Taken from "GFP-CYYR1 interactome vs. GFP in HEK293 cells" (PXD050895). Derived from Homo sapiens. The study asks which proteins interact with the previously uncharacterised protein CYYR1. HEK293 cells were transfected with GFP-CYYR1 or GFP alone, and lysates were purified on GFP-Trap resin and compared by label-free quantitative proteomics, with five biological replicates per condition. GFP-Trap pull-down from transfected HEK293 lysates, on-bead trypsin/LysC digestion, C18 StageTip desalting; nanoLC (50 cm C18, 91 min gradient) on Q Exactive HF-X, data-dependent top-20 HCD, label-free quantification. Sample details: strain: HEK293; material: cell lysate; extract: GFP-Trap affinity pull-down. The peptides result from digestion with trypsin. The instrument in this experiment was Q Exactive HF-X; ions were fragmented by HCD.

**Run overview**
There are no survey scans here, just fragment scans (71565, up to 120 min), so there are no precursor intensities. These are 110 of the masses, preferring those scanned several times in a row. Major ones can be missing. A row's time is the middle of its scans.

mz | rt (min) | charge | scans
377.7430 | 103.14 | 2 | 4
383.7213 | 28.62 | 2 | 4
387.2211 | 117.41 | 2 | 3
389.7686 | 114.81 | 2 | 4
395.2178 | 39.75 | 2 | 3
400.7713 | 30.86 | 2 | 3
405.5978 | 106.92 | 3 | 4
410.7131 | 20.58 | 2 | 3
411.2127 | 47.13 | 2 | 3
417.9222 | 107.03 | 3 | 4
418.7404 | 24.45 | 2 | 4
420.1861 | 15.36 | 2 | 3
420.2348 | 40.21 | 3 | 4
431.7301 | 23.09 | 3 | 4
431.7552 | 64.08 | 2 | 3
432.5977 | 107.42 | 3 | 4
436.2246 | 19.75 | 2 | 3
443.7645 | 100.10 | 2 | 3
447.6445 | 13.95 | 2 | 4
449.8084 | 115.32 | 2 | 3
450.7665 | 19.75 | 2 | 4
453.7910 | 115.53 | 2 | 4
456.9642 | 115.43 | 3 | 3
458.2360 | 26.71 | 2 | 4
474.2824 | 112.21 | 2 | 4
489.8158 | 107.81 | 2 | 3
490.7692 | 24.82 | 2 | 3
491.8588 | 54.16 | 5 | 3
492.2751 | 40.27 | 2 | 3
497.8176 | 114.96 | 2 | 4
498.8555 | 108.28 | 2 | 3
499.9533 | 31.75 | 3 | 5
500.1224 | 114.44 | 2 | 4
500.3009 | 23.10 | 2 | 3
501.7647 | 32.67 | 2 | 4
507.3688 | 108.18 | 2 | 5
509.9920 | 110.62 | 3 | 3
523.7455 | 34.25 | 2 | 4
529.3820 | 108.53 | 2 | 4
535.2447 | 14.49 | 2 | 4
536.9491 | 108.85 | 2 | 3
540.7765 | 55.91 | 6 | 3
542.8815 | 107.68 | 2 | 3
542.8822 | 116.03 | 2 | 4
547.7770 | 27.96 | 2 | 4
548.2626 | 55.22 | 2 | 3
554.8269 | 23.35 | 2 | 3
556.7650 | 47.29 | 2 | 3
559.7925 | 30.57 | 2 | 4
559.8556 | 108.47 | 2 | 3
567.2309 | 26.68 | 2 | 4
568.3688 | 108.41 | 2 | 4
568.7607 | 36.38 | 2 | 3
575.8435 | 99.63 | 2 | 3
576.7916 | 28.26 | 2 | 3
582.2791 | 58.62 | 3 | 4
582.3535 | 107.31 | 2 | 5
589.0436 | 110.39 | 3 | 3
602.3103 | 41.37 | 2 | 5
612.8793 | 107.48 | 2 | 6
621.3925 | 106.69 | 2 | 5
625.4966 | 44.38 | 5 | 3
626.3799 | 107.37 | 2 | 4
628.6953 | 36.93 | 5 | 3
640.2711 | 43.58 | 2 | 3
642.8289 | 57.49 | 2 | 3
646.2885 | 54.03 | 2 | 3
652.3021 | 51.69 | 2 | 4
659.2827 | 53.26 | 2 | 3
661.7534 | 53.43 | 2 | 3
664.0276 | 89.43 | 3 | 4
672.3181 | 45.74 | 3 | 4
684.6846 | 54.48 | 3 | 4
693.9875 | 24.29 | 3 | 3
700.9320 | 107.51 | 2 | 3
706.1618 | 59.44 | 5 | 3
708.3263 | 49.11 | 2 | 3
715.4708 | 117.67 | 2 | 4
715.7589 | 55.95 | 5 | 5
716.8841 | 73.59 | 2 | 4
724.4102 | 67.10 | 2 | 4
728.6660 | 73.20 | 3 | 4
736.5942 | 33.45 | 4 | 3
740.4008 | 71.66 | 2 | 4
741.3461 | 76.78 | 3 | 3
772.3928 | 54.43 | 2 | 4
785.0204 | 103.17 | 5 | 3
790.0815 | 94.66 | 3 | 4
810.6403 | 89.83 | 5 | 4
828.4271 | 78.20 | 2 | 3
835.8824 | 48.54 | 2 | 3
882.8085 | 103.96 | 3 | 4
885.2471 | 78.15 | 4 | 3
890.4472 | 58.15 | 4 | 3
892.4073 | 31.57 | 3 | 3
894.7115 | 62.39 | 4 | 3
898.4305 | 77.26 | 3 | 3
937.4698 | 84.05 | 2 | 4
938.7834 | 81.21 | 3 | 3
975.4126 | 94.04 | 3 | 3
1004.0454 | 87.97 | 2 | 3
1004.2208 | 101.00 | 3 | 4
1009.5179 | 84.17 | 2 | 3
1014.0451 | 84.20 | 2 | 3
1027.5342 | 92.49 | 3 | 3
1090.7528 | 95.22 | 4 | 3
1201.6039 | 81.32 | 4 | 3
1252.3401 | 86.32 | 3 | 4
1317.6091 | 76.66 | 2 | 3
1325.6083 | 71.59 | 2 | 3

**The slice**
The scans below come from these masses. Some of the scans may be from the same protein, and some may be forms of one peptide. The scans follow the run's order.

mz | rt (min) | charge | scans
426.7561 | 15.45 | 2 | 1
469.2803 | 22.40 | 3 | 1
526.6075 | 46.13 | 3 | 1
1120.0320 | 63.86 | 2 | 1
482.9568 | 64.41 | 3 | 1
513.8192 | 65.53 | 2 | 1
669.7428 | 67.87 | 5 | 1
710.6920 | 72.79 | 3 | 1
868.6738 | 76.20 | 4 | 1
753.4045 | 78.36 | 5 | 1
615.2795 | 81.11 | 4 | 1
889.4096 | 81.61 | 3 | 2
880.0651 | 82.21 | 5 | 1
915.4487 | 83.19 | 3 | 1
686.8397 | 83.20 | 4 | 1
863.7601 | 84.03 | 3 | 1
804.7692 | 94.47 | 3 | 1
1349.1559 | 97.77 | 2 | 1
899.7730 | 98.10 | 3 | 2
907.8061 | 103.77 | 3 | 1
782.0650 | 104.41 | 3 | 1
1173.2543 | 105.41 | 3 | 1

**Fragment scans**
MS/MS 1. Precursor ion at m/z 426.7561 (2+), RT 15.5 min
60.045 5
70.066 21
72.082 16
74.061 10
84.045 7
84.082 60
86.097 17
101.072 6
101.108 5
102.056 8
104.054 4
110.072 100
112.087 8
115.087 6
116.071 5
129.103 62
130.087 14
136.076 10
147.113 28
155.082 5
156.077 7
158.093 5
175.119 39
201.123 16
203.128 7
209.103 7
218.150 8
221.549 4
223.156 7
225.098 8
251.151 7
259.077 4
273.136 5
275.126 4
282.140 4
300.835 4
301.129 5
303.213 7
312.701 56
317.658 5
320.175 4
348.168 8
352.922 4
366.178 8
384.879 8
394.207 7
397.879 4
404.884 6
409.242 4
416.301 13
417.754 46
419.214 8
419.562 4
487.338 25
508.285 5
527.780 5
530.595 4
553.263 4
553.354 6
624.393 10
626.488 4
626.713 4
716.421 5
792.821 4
Fragment ions: 175.119 y1, 303.213 y2, 416.301 y3, 487.338 y4, 624.393 y5, 312.701 y5²⁺, 366.178 b3, 158.093 y1-NH3, 348.168 b3-H2O, 102.056 a1, 201.123 a2, 417.754 precursor-H2O²⁺, 209.103 internal-HA, 72.082 imm V, 84.045 imm E-H2O, 84.082 imm K-NH3, 86.097 imm L/I, 101.108 imm K, 110.072 imm H, 112.087 imm R-NH3
Peptide call: EVHALKR [highly likely, 95%]

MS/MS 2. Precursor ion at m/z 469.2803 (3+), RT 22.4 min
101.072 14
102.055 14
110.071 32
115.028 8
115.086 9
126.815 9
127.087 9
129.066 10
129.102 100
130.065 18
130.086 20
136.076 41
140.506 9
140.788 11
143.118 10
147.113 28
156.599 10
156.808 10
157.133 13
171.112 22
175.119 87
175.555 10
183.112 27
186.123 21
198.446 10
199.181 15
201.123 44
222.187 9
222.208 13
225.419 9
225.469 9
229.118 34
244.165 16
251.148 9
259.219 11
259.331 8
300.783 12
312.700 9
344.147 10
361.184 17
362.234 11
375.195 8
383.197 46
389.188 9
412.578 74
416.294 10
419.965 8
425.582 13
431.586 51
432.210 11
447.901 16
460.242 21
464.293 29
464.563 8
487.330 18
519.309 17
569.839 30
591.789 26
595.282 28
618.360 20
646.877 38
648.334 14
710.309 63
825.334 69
Relative to scan 1, this peptide measures about 553.32 Da heavier. The peaks in common include that scan's y1, y3, y4 and y5²⁺.
Fragment ions: 175.119 y1, 416.294 y3, 487.330 y4, 312.700 y5²⁺, 362.234 y6²⁺, 519.309 y9²⁺, 569.839 y10²⁺, 618.360 y11²⁺, 412.578 y11³⁺, 646.877 y12²⁺, 431.586 y12³⁺, 171.112 b2, 143.118 a2, 102.055 imm E, 110.071 imm H
Peptide call: LGPTGKEVHALKR [almost certain, 99%]
Probably co-isolated: LDDYQER, 2+, precursor 469.71. Ions: 229.118 b2, 344.147 b3, 595.282 y4, 710.309 y5, 825.334 y6

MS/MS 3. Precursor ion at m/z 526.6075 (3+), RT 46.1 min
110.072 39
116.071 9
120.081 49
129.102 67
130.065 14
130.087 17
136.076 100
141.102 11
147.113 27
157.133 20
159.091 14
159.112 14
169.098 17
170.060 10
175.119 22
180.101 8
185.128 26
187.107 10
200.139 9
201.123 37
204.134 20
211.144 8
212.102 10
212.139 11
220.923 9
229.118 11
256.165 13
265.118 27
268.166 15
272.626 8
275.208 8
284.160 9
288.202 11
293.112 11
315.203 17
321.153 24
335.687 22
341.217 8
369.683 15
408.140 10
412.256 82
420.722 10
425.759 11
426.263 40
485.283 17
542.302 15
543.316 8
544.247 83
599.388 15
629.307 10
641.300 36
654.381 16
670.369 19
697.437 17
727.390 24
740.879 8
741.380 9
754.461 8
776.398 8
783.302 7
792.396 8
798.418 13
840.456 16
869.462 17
Fragment ions: 147.113 y1, 315.203 y3, 412.256 y4, 654.381 y6, 840.456 y7, 544.247 b5, 272.626 b5²⁺, 641.300 b6, 321.153 b6²⁺, 369.683 b7²⁺, 129.102 y1-H2O, 130.087 y1-NH3, 200.139 y2-H2O, 201.123 y2-NH3, 159.091 imm W
Peptide call: QRGSDPPWELPPAK [almost certain, 99%]

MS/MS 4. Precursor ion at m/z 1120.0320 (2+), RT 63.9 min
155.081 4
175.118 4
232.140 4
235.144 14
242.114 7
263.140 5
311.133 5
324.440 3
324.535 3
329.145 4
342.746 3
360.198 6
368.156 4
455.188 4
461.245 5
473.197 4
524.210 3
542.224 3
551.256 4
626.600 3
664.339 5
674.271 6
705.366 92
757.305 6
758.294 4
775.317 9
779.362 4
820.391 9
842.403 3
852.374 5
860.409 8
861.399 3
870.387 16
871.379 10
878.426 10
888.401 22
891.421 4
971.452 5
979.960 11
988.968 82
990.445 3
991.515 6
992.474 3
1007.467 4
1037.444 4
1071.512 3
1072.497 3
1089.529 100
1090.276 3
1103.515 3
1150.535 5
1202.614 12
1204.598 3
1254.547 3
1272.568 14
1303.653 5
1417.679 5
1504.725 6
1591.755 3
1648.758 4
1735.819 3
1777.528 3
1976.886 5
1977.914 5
Fragment ions: 175.118 y1, 232.140 y2, 461.245 y5, 705.366 y7, 820.391 y8, 891.421 y9, 992.474 y10, 1089.529 y11, 1202.614 y12, 1303.653 y13, 1504.725 y15, 1591.755 y16, 1735.819 y18, 988.968 y21²⁺, 263.140 b2, 1037.444 b11, 1150.535 b12, 1071.512 y11-H2O, 1072.497 y11-NH3, 979.960 y21-H2O²⁺, 235.144 a2, 155.081 internal-PG, 242.114 internal-PGS, 329.145 internal-PGSS, 473.197 internal-PGSSGS
Peptide call: YVPGSSGSSNTLPTADPFTGAGR [almost certain, 99%]

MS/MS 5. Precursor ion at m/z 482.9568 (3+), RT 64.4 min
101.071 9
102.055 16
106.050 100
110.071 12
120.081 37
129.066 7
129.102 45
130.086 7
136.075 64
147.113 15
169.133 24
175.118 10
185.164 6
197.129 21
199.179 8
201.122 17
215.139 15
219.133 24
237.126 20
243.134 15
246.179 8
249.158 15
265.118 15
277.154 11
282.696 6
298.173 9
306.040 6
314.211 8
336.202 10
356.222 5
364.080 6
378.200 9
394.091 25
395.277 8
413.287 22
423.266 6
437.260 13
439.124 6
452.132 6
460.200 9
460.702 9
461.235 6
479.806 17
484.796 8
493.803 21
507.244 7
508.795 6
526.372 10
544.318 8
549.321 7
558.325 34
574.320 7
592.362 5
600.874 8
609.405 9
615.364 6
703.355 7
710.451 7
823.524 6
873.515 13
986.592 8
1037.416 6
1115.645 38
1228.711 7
Fragment ions: 106.050 y1, 219.133 y2, 413.287 b4, 609.405 b6, 710.451 b7, 873.515 b8, 437.260 b8²⁺, 986.592 b9, 493.803 b9²⁺, 1115.645 b10, 558.325 b10²⁺, 1228.711 b11, 201.122 y2-H2O, 314.211 y3-H2O, 395.277 b4-H2O, 484.796 b9-H2O²⁺, 549.321 b10-H2O²⁺, 169.133 internal-VP-CO, 197.129 internal-VP, 215.139 internal-LE-CO, 243.134 internal-LE, 249.158 internal-YL-CO, 265.118 internal-TY, 277.154 internal-YL, 298.173 internal-PVT, 378.200 internal-TYL, 461.235 internal-PVTY, 507.244 internal-TYLE, 574.320 internal-PVTYL, 102.055 imm E, 136.075 imm Y
Peptide call: KGKVPVTYLELLS [almost certain, 99%]

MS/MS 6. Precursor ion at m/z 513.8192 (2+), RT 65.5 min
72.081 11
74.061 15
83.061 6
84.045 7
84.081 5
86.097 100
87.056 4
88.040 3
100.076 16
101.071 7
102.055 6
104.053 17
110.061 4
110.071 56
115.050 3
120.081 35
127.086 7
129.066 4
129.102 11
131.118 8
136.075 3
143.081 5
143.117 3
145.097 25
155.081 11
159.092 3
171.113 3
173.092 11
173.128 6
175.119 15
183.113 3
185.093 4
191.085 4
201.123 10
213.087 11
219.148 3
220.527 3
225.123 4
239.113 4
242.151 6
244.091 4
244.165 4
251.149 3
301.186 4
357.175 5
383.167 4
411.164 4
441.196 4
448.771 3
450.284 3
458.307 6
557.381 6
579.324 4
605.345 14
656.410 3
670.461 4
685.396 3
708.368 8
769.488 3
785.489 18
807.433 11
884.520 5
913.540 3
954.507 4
Fragment ions: 175.119 y1, 458.307 y4, 557.381 y5, 670.461 y6, 785.489 y7, 913.540 y8, 242.151 b2, 357.175 b3, 448.771 y8-NH3²⁺, 225.123 b2-NH3, 72.081 imm V, 84.045 imm Q-NH3, 86.097 imm L/I, 88.040 imm D, 101.071 imm Q
Peptide call: IQDIVGILR [almost certain, 99%]
Probably co-isolated: ATAGDTHLGGEDFDNRLVNHFVEEFKR, 6+, precursor 513.25. Ions: 173.092 b2, 450.284 y3, 579.324 y4, 708.368 y5, 807.433 y6, 954.507 y7

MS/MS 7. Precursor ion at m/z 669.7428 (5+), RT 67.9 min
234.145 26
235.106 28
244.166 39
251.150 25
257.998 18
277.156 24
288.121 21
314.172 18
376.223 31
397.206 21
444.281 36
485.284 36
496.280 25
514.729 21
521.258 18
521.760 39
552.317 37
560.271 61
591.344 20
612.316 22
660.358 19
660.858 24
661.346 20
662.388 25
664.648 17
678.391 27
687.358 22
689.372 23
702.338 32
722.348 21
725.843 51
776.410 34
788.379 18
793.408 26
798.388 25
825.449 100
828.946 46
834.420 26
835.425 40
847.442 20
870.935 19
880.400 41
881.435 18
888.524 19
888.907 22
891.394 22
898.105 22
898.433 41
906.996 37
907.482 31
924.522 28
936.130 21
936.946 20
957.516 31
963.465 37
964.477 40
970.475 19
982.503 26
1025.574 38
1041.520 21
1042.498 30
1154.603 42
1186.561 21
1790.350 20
Fragment ions: 444.281 y4, 678.391 y6, 888.524 y8, 552.317 y10²⁺, 828.946 y15²⁺, 906.996 y17²⁺, 957.516 y18²⁺, 288.121 b3, 788.379 b7, 1186.561 b11, 660.358 y12-H2O²⁺, 660.858 y12-NH3²⁺, 870.935 b17-H2O²⁺
Peptide call: SEATWGRVPSDPFTGVAFTPHSQPLPHPSLK isolated at M+1 [highly likely, 90%]

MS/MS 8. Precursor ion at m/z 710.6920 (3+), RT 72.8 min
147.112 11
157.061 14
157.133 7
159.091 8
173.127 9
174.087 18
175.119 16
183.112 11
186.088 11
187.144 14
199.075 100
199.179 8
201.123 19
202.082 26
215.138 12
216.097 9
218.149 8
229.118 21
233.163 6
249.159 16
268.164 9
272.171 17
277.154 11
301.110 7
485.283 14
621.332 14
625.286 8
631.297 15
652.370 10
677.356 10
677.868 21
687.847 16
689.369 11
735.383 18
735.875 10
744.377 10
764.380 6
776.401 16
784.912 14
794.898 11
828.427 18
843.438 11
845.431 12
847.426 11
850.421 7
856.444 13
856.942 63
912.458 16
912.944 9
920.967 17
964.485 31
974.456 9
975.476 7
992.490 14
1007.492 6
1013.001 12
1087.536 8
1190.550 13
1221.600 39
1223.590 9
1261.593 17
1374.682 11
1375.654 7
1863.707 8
Fragment ions: 147.112 y1, 218.149 y2, 621.332 y5, 845.431 y7, 974.456 y8, 1087.536 y9, 1190.550 y10, 1261.593 y11, 631.297 y11²⁺, 1374.682 y12, 687.847 y12²⁺, 744.377 y13²⁺, 794.898 y14²⁺, 229.118 b2, 992.490 b18²⁺, 735.383 y13-H2O²⁺, 735.875 y13-NH3²⁺, 850.421 y15-NH3²⁺, 625.286 b6-H2O, 201.123 a2, 301.110 internal-DGQ
Peptide call: IDGQQTIIACIESHQFQAK [almost certain, 99%]

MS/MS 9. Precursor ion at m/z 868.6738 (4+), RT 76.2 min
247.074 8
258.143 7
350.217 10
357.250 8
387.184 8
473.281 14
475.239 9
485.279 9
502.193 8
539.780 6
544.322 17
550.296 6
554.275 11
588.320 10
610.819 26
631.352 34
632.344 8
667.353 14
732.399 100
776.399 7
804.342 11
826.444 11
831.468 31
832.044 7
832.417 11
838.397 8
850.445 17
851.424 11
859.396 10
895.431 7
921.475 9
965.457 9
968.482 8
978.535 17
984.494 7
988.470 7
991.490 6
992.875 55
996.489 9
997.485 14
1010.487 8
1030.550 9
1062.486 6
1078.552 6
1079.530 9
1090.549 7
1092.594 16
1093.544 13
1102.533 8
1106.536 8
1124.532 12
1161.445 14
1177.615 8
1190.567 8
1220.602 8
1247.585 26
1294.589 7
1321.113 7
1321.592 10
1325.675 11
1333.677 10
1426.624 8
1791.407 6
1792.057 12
Fragment ions: 473.281 y4, 544.322 y5, 631.352 y6, 732.399 y7, 831.468 y8, 978.535 y9, 1093.544 y10, 350.217 b3, 550.296 b5, 850.445 b8, 554.275 b11²⁺, 610.819 b12²⁺, 667.353 b13²⁺, 588.320 b16³⁺, 1124.532 b21²⁺, 1247.585 b23²⁺, 832.044 b23³⁺, 1321.113 b24²⁺, 832.417 b8-H2O, 988.470 b18-NH3²⁺, 247.074 internal-MD, 258.143 internal-EK, 502.193 internal-PSAMD
Peptide call: VHLAEKGDGAELIWDKDDPSAMDFVTSAANLR [highly likely, 90%]

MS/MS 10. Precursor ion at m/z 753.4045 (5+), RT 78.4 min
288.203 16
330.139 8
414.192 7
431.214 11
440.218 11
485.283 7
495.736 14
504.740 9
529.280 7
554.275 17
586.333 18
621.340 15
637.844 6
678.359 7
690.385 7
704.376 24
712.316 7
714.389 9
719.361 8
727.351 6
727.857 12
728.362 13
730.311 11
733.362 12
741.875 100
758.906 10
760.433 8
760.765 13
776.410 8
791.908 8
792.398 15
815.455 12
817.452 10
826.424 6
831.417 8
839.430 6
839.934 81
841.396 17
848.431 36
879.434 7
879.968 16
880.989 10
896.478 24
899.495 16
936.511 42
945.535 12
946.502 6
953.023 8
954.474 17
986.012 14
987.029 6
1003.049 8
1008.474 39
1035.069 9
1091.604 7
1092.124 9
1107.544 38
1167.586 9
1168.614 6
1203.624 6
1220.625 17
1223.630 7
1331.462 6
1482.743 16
Fragment ions: 704.376 y6, 817.452 y7, 1203.624 y10, 637.844 y11²⁺, 758.906 y13²⁺, 815.455 y14²⁺, 879.968 y15²⁺, 936.511 y16²⁺, 1091.604 y19²⁺, 848.431 b15²⁺, 946.502 b17²⁺, 1003.049 b18²⁺, 529.280 y9-NH3²⁺, 1220.625 y22-NH3²⁺, 839.430 b15-H2O²⁺, 839.934 b15-NH3²⁺
Peptide call: IQPKEEDQKPLTSSNPVLELELAEEKLPMTLSR [highly likely, 90%]

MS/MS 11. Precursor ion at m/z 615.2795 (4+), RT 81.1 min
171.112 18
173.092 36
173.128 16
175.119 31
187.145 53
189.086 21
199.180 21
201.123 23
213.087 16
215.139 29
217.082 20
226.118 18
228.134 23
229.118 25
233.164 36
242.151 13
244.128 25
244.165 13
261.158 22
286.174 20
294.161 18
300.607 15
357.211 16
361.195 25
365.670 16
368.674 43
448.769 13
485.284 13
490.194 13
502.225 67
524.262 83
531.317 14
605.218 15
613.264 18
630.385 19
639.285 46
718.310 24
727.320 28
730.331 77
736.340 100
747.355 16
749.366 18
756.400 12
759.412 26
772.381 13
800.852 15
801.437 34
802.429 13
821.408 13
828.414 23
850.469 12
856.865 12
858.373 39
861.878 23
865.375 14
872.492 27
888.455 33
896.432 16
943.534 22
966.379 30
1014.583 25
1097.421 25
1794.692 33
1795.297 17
Fragment ions: 175.119 y1, 361.195 y2, 524.262 y3, 639.285 y4, 736.340 y5, 368.674 y5²⁺, 966.379 y7, 1097.421 y8, 613.264 y9²⁺, 727.320 y11²⁺, 800.852 y12²⁺, 502.225 b4, 730.331 b6, 365.670 b6²⁺, 858.373 b7, 861.878 b14²⁺, 718.310 y11-H2O²⁺, 357.211 internal-LDK, 490.194 internal-DKMD
Peptide call: TRDELDQFLDKMDDPDYWR [almost certain, 99%]

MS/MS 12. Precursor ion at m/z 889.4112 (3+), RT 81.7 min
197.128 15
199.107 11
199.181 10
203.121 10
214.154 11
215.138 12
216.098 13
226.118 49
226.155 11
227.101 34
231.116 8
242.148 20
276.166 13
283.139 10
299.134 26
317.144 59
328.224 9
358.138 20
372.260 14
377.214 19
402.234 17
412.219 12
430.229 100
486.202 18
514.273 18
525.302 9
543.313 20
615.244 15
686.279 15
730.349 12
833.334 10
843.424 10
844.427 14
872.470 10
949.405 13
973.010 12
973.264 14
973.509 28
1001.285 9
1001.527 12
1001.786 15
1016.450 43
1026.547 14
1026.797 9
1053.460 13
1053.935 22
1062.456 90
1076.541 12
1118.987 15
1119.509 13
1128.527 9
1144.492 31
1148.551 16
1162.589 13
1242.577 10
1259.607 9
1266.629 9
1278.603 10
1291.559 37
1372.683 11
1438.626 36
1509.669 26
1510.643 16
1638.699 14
Fragment ions: 276.166 y2, 377.214 y3, 514.273 y4, 949.405 y16²⁺, 1062.456 y18²⁺, 1118.987 y19²⁺, 317.144 b3, 430.229 b4, 543.313 b5, 1053.460 y18-H2O²⁺, 1053.935 y18-NH3²⁺, 299.134 b3-H2O, 412.219 b4-H2O, 525.302 b5-H2O, 402.234 a4
Peptide call: TSQLIPEM[Oxidation]QE[Dehydrated]AFFQCQVCAHTTR [less likely, 30%]

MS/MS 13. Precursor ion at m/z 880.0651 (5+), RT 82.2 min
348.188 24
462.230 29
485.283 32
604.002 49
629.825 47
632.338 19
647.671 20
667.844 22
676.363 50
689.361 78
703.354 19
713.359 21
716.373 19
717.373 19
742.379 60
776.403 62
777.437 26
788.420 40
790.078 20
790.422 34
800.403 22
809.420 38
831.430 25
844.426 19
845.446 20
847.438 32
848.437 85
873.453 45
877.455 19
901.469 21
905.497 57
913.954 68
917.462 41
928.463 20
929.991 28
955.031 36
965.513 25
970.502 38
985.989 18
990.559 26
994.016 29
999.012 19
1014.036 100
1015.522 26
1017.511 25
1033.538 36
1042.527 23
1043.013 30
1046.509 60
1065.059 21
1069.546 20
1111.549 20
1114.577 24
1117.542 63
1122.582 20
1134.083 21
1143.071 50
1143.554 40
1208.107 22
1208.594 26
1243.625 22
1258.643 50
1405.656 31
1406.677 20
Fragment ions: 716.373 y12²⁺, 809.420 y14²⁺, 873.453 y15²⁺, 929.991 y16²⁺, 965.513 y17²⁺, 1014.036 y18²⁺, 676.363 y18³⁺, 1208.107 y22²⁺, 1243.625 y23²⁺, 905.497 b16²⁺, 604.002 b16³⁺, 955.031 b17²⁺, 990.559 b18²⁺, 1134.083 b21²⁺, 790.078 b22³⁺, 485.283 y8-H2O²⁺
Peptide call: SLRVPAHISLLHVEQEVAGDDTPALQSVLESDSVREDLLR isolated at M+2 [highly likely, 90%]

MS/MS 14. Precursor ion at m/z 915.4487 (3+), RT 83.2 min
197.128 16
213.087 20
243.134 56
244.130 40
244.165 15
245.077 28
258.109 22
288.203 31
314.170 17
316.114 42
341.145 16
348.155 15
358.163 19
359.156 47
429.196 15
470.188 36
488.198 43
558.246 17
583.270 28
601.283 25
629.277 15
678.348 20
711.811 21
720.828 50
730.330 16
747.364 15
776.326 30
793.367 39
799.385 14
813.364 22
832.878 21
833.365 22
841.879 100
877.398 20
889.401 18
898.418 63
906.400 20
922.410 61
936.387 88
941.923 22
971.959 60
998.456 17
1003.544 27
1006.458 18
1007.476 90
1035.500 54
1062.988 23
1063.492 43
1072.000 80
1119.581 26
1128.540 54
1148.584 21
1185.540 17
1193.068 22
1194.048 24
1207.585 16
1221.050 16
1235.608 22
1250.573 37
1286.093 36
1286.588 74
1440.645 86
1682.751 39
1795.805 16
Fragment ions: 288.203 y2, 678.348 y6, 793.367 y7, 922.410 y8, 1035.500 y9, 1148.584 y10, 1235.608 y11, 1003.544 b8
Peptide call: KEIEKFLDPDMYSLLEDSTSDLR [highly likely, 90%]
Probably co-isolated: TAADELEAFLGGGAPGGRHPGGGDYEEL, 3+, precursor 915.09. Ions: 244.130 b3, 359.156 b4, 488.198 b5, 601.283 b6, 730.330 b7, 936.387 y9, 1440.645 y14, 1682.751 y18

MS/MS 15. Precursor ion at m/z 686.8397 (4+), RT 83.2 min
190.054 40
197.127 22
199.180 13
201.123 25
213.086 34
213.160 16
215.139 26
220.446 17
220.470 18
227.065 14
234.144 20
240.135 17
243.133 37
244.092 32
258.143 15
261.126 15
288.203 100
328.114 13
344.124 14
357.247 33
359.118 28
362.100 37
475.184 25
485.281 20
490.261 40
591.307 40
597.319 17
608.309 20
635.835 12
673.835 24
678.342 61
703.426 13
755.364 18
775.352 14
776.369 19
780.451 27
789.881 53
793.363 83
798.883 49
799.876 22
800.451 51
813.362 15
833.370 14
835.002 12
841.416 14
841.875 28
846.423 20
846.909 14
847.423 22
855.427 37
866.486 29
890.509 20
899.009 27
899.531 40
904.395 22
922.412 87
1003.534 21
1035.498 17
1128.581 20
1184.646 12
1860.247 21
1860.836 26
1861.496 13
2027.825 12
The same neutral mass as scan 14, in a different charge state and at about the same time. Recurring here: scan 14's b8, y2, y6, y7, y8 and y9.
Fragment ions: 288.203 y2, 490.261 y4, 591.307 y5, 678.342 y6, 793.363 y7, 922.412 y8, 1035.498 y9, 258.143 b2, 1003.534 b8, 608.309 b10²⁺, 673.835 b11²⁺, 755.364 b12²⁺, 798.883 b13²⁺, 855.427 b14²⁺, 775.352 y7-H2O, 904.395 y8-H2O, 240.135 b2-H2O, 789.881 b13-H2O²⁺, 846.423 b14-H2O²⁺, 846.909 b14-NH3²⁺, 201.123 internal-SL, 213.086 internal-DP, 215.139 internal-EI-CO, 243.133 internal-EI, 328.114 internal-DPD, 344.124 internal-PDM
Peptide call: KEIEKFLDPDMYSLLEDSTSDLR [almost certain, 99%]

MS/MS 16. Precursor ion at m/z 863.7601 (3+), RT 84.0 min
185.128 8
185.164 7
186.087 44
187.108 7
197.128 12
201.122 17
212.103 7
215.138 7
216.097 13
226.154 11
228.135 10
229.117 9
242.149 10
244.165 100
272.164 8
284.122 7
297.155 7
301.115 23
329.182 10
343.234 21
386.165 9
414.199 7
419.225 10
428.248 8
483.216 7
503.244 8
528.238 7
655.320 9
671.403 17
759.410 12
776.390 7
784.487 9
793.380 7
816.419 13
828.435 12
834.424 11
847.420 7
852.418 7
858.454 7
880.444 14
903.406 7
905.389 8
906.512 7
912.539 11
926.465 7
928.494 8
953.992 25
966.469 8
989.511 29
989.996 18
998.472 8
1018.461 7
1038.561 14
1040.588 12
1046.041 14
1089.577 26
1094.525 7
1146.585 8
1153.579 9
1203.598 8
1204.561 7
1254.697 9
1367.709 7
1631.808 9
Fragment ions: 244.165 y2, 343.234 y3, 671.403 y6, 784.487 y7, 912.539 y8, 1040.588 y9, 1254.697 y11, 503.244 b5, 905.389 b9, 1018.461 b10, 226.154 y2-H2O, 1367.709 y12-H2O, 834.424 y15-NH3²⁺, 386.165 b4-H2O, 329.182 internal-QLS, 428.248 internal-SQIV
Peptide call: TSQSVSGEEIDAMDVQQLSQIVPK [highly likely, 90%]

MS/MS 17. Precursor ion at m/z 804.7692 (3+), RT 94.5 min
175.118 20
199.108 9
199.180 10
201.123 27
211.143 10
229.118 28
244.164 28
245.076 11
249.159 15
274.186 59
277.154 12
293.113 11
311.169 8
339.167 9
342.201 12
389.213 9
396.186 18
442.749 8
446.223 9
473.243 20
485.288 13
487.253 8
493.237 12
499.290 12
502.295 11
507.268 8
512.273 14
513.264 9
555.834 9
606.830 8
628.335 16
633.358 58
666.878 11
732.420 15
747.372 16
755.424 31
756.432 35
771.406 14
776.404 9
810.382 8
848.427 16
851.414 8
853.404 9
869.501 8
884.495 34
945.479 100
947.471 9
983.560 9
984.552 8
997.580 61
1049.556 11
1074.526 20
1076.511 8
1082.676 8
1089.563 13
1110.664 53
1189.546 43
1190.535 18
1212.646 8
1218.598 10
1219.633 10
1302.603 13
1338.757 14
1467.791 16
Fragment ions: 175.118 y1, 274.186 y2, 389.213 y3, 502.295 y4, 747.372 y6, 848.427 y7, 945.479 y8, 473.243 y8²⁺, 1074.526 y9, 1189.546 y10, 771.406 b7, 884.495 b8, 442.749 b8²⁺, 997.580 b9, 499.290 b9²⁺, 1110.664 b10, 555.834 b10²⁺, 1338.757 b12, 199.108 internal-PT, 201.123 internal-DL-CO, 229.118 internal-DL, 245.076 internal-DE, 342.201 internal-DLL
Peptide call: ALFARPDLLLLDEPTNMLDVR [almost certain, 99%]

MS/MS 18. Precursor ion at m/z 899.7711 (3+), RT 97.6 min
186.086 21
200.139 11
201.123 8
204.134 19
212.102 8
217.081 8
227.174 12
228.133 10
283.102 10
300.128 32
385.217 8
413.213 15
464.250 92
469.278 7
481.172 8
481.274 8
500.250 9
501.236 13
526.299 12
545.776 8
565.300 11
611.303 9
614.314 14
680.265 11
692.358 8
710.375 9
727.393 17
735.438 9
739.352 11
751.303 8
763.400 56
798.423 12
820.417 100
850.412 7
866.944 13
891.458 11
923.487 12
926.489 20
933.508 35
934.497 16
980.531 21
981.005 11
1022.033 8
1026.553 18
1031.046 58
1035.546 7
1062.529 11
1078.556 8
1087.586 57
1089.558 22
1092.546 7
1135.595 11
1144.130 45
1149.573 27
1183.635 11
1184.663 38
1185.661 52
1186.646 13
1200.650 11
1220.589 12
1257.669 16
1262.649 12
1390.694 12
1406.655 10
Fragment ions: 204.134 y2, 464.250 y4, 565.300 y5, 763.400 y7, 820.417 y8, 933.508 y9, 1062.529 y10, 1149.573 y11, 739.352 y15²⁺, 201.123 b2, 501.236 b5, 614.314 b6, 727.393 b7, 798.423 b8, 926.489 b9, 1089.558 b10, 1220.589 b11, 1406.655 b13, 710.375 b7-NH3, 217.081 internal-SE, 227.174 internal-LL, 481.172 internal-YMAD
Peptide call: VTNGELLAQYMADAASELGPTTPYGK [almost certain, 99%]

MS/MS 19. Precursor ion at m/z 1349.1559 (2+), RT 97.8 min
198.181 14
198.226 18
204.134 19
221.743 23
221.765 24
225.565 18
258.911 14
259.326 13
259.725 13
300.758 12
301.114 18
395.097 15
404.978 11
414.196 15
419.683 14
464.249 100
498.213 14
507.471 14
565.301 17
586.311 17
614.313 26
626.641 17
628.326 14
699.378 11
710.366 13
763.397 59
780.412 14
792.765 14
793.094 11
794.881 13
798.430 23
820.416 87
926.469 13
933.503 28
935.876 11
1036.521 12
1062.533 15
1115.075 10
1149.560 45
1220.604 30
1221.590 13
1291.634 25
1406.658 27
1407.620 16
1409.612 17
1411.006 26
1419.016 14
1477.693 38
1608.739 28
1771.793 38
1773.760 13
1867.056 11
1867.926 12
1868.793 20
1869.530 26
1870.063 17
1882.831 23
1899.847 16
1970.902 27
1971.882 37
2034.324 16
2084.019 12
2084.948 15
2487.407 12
Same neutral mass as scan 18, in a different charge state and at about the same time. Shared peaks include scan 18's y2, y4, y5, y7, y8, y9, y10 and y11.
Fragment ions: 204.134 y2, 464.249 y4, 565.301 y5, 763.397 y7, 820.416 y8, 933.503 y9, 1062.533 y10, 1149.560 y11, 1608.739 y16, 1771.793 y17, 1899.847 y18, 1970.902 y19, 2084.019 y20, 614.313 b6, 798.430 b8, 1220.604 b11, 1291.634 b12, 1406.658 b13, 1477.693 b14, 1882.831 y18-NH3, 710.366 b7-NH3, 780.412 b8-H2O, 301.114 internal-NGE, 414.196 internal-NGEL
Peptide call: VTNGELLAQYMADAASELGPTTPYGK [almost certain, 99%]

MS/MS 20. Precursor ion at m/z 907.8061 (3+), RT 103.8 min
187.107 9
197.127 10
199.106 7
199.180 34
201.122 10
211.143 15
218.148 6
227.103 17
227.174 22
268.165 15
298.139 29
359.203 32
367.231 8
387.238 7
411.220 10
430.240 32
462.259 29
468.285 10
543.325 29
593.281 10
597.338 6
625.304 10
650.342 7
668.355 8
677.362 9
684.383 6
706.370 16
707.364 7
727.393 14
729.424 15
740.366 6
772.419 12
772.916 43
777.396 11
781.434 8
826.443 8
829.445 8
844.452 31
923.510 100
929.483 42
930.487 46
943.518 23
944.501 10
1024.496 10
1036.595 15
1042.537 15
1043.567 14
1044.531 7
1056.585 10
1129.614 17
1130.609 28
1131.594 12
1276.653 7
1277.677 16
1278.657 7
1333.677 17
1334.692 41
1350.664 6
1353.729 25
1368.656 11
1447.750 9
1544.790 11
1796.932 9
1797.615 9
Fragment ions: 359.203 y3, 430.240 y4, 543.325 y5, 729.424 y7, 844.452 y8, 943.518 y9, 1056.585 y10, 1353.729 y13, 677.362 y13²⁺, 298.139 b3, 668.355 b7, 781.434 b8, 1042.537 b11, 1368.656 b15, 826.443 y8-H2O, 1131.594 y23-H2O²⁺, 650.342 b7-H2O, 1024.496 b11-H2O, 1350.664 b15-H2O, 411.220 internal-PEAL
Peptide call: EAPGSLLLCSAPSAAPEALVDSVIAPSR [highly likely, 90%]

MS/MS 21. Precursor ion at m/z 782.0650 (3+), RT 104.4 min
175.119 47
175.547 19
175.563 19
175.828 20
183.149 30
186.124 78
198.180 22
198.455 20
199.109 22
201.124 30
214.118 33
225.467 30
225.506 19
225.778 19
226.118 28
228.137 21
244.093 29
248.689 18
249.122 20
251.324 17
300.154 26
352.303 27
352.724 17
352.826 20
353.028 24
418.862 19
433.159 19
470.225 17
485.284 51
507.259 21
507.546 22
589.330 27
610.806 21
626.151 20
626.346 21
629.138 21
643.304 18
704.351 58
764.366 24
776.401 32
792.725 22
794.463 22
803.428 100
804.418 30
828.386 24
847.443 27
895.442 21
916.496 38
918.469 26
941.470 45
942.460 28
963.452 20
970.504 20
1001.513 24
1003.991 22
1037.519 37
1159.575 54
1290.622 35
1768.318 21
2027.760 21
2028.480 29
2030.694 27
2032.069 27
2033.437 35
Fragment ions: 589.330 y6, 704.351 y7, 803.428 y8, 916.496 y9, 1159.575 y11, 1290.622 y12, 214.118 b2, 643.304 b6, 828.386 b8, 941.470 b9, 201.124 y4-NH3²⁺, 1037.519 b10-NH3, 186.124 a2, 776.401 precursor-NH3³⁺
Peptide call: NVDSNLANLIMNEIVDNGTAVK [highly likely, 90%]

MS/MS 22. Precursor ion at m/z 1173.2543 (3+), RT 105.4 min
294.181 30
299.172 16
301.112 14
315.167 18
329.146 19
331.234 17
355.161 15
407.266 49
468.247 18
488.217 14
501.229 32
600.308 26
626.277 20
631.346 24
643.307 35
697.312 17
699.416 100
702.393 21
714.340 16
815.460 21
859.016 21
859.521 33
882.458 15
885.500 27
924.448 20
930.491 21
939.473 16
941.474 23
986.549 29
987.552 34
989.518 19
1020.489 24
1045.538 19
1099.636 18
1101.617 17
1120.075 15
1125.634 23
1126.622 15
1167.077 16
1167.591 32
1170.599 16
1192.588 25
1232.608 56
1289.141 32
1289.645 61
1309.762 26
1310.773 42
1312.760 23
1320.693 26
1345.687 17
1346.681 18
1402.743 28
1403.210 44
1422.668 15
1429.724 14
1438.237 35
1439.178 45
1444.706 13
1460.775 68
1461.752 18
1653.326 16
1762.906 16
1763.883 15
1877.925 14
Compared with scan 21, the neutral mass is about 1173.57 Da heavier. Recurring here: that scan's b6 and b9. Shifted by that mass: that scan's y6 to 1762.906 (y17 here), y7 to 1877.925 (y18 here).
Fragment ions: 331.234 y3, 631.346 y6, 815.460 y8, 930.491 y9, 1192.588 y11, 1320.693 y12, 1762.906 y17, 1877.925 y18, 939.473 y18²⁺, 1045.538 y20²⁺, 1167.077 y22²⁺, 1232.608 y23²⁺, 1289.141 y24²⁺, 1345.687 y25²⁺, 1438.237 y27²⁺, 329.146 b3, 643.307 b6, 714.340 b7, 941.474 b9, 1402.743 y13-NH3, 1429.724 y27-NH3²⁺, 626.277 b6-NH3, 697.312 b7-NH3, 924.448 b9-NH3, 1167.591 precursor-NH3³⁺, 299.172 internal-NLA, 315.167 internal-SNL, 488.217 internal-IMNE, 1289.645 y24²⁺ M+1
Peptide call: NVDSNLANLIMNEIVDNGTAVKFDDIAGQDLAK [almost certain, 99%]

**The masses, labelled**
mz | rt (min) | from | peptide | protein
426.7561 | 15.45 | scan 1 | EVHALKR | ANKRD54
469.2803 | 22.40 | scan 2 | LGPTGKEVHALKR | ANKRD54
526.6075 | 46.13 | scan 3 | QRGSDPPWELPPAK | ALKBH4
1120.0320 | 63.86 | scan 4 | YVPGSSGSSNTLPTADPFTGAGR | PLAA
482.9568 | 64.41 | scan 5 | KGKVPVTYLELLS | SH3GLB2
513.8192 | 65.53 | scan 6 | IQDIVGILR | NOP2
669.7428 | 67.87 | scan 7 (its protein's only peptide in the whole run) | SEATWGRVPSDPFTGVAFTPHSQPLPHPSLK isolated at M+1 | UBOX5 (rests on one peptide)
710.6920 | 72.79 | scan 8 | IDGQQTIIACIESHQFQAK | CAPZA2
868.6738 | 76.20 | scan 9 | VHLAEKGDGAELIWDKDDPSAMDFVTSAANLR | UBA2
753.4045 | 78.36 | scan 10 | IQPKEEDQKPLTSSNPVLELELAEEKLPMTLSR | PRPF18
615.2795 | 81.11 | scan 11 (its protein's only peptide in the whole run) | TRDELDQFLDKMDDPDYWR | BOP1 (rests on one peptide)
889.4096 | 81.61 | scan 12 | TSQLIPEM[Oxidation]QE[Dehydrated]AFFQCQVCAHTTR (only a guess) | MCM4, if the peptide is right
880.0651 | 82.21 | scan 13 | SLRVPAHISLLHVEQEVAGDDTPALQSVLESDSVREDLLR isolated at M+2 | ABCF3
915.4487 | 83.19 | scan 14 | KEIEKFLDPDMYSLLEDSTSDLR | GPN3
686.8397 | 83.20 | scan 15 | KEIEKFLDPDMYSLLEDSTSDLR | GPN3
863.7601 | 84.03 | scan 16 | TSQSVSGEEIDAMDVQQLSQIVPK | ATP2C1
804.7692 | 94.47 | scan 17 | ALFARPDLLLLDEPTNMLDVR | ABCF3
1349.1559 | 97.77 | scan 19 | VTNGELLAQYMADAASELGPTTPYGK | SH3GLB2
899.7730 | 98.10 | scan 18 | VTNGELLAQYMADAASELGPTTPYGK | SH3GLB2
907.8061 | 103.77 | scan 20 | EAPGSLLLCSAPSAAPEALVDSVIAPSR | ALKBH4
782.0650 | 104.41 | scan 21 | NVDSNLANLIMNEIVDNGTAVK | SPAST
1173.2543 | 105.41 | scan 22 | NVDSNLANLIMNEIVDNGTAVKFDDIAGQDLAK | SPAST

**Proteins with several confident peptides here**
- Scans 1 and 2: 2 peptides of Ankyrin repeat domain-containing protein 54 (ANKRD54, Q6NXT1). These scans cover residues 101-113 of its 300 residues.
- Scans 3 and 20: 2 peptides of Alpha-ketoglutarate-dependent dioxygenase alkB homolog 4 (ALKBH4, Q9NXW9). These scans cover residues 29-42 and 196-223 of its 302 residues.
- Scans 5, 18 and 19: 2 peptides of Endophilin-B2 (SH3GLB2, Q9NR46). These scans cover residues 88-113 and 383-395 of its 395 residues.
- Scans 13 and 17: 2 peptides of ATP-binding cassette sub-family F member 3 (ABCF3, Q9NUQ8). These scans cover residues 227-266 and 341-361 of its 709 residues.
- Scans 21 and 22: 2 peptides of Spastin (SPAST, Q9UBP0). These scans cover residues 319-351 of its 616 residues.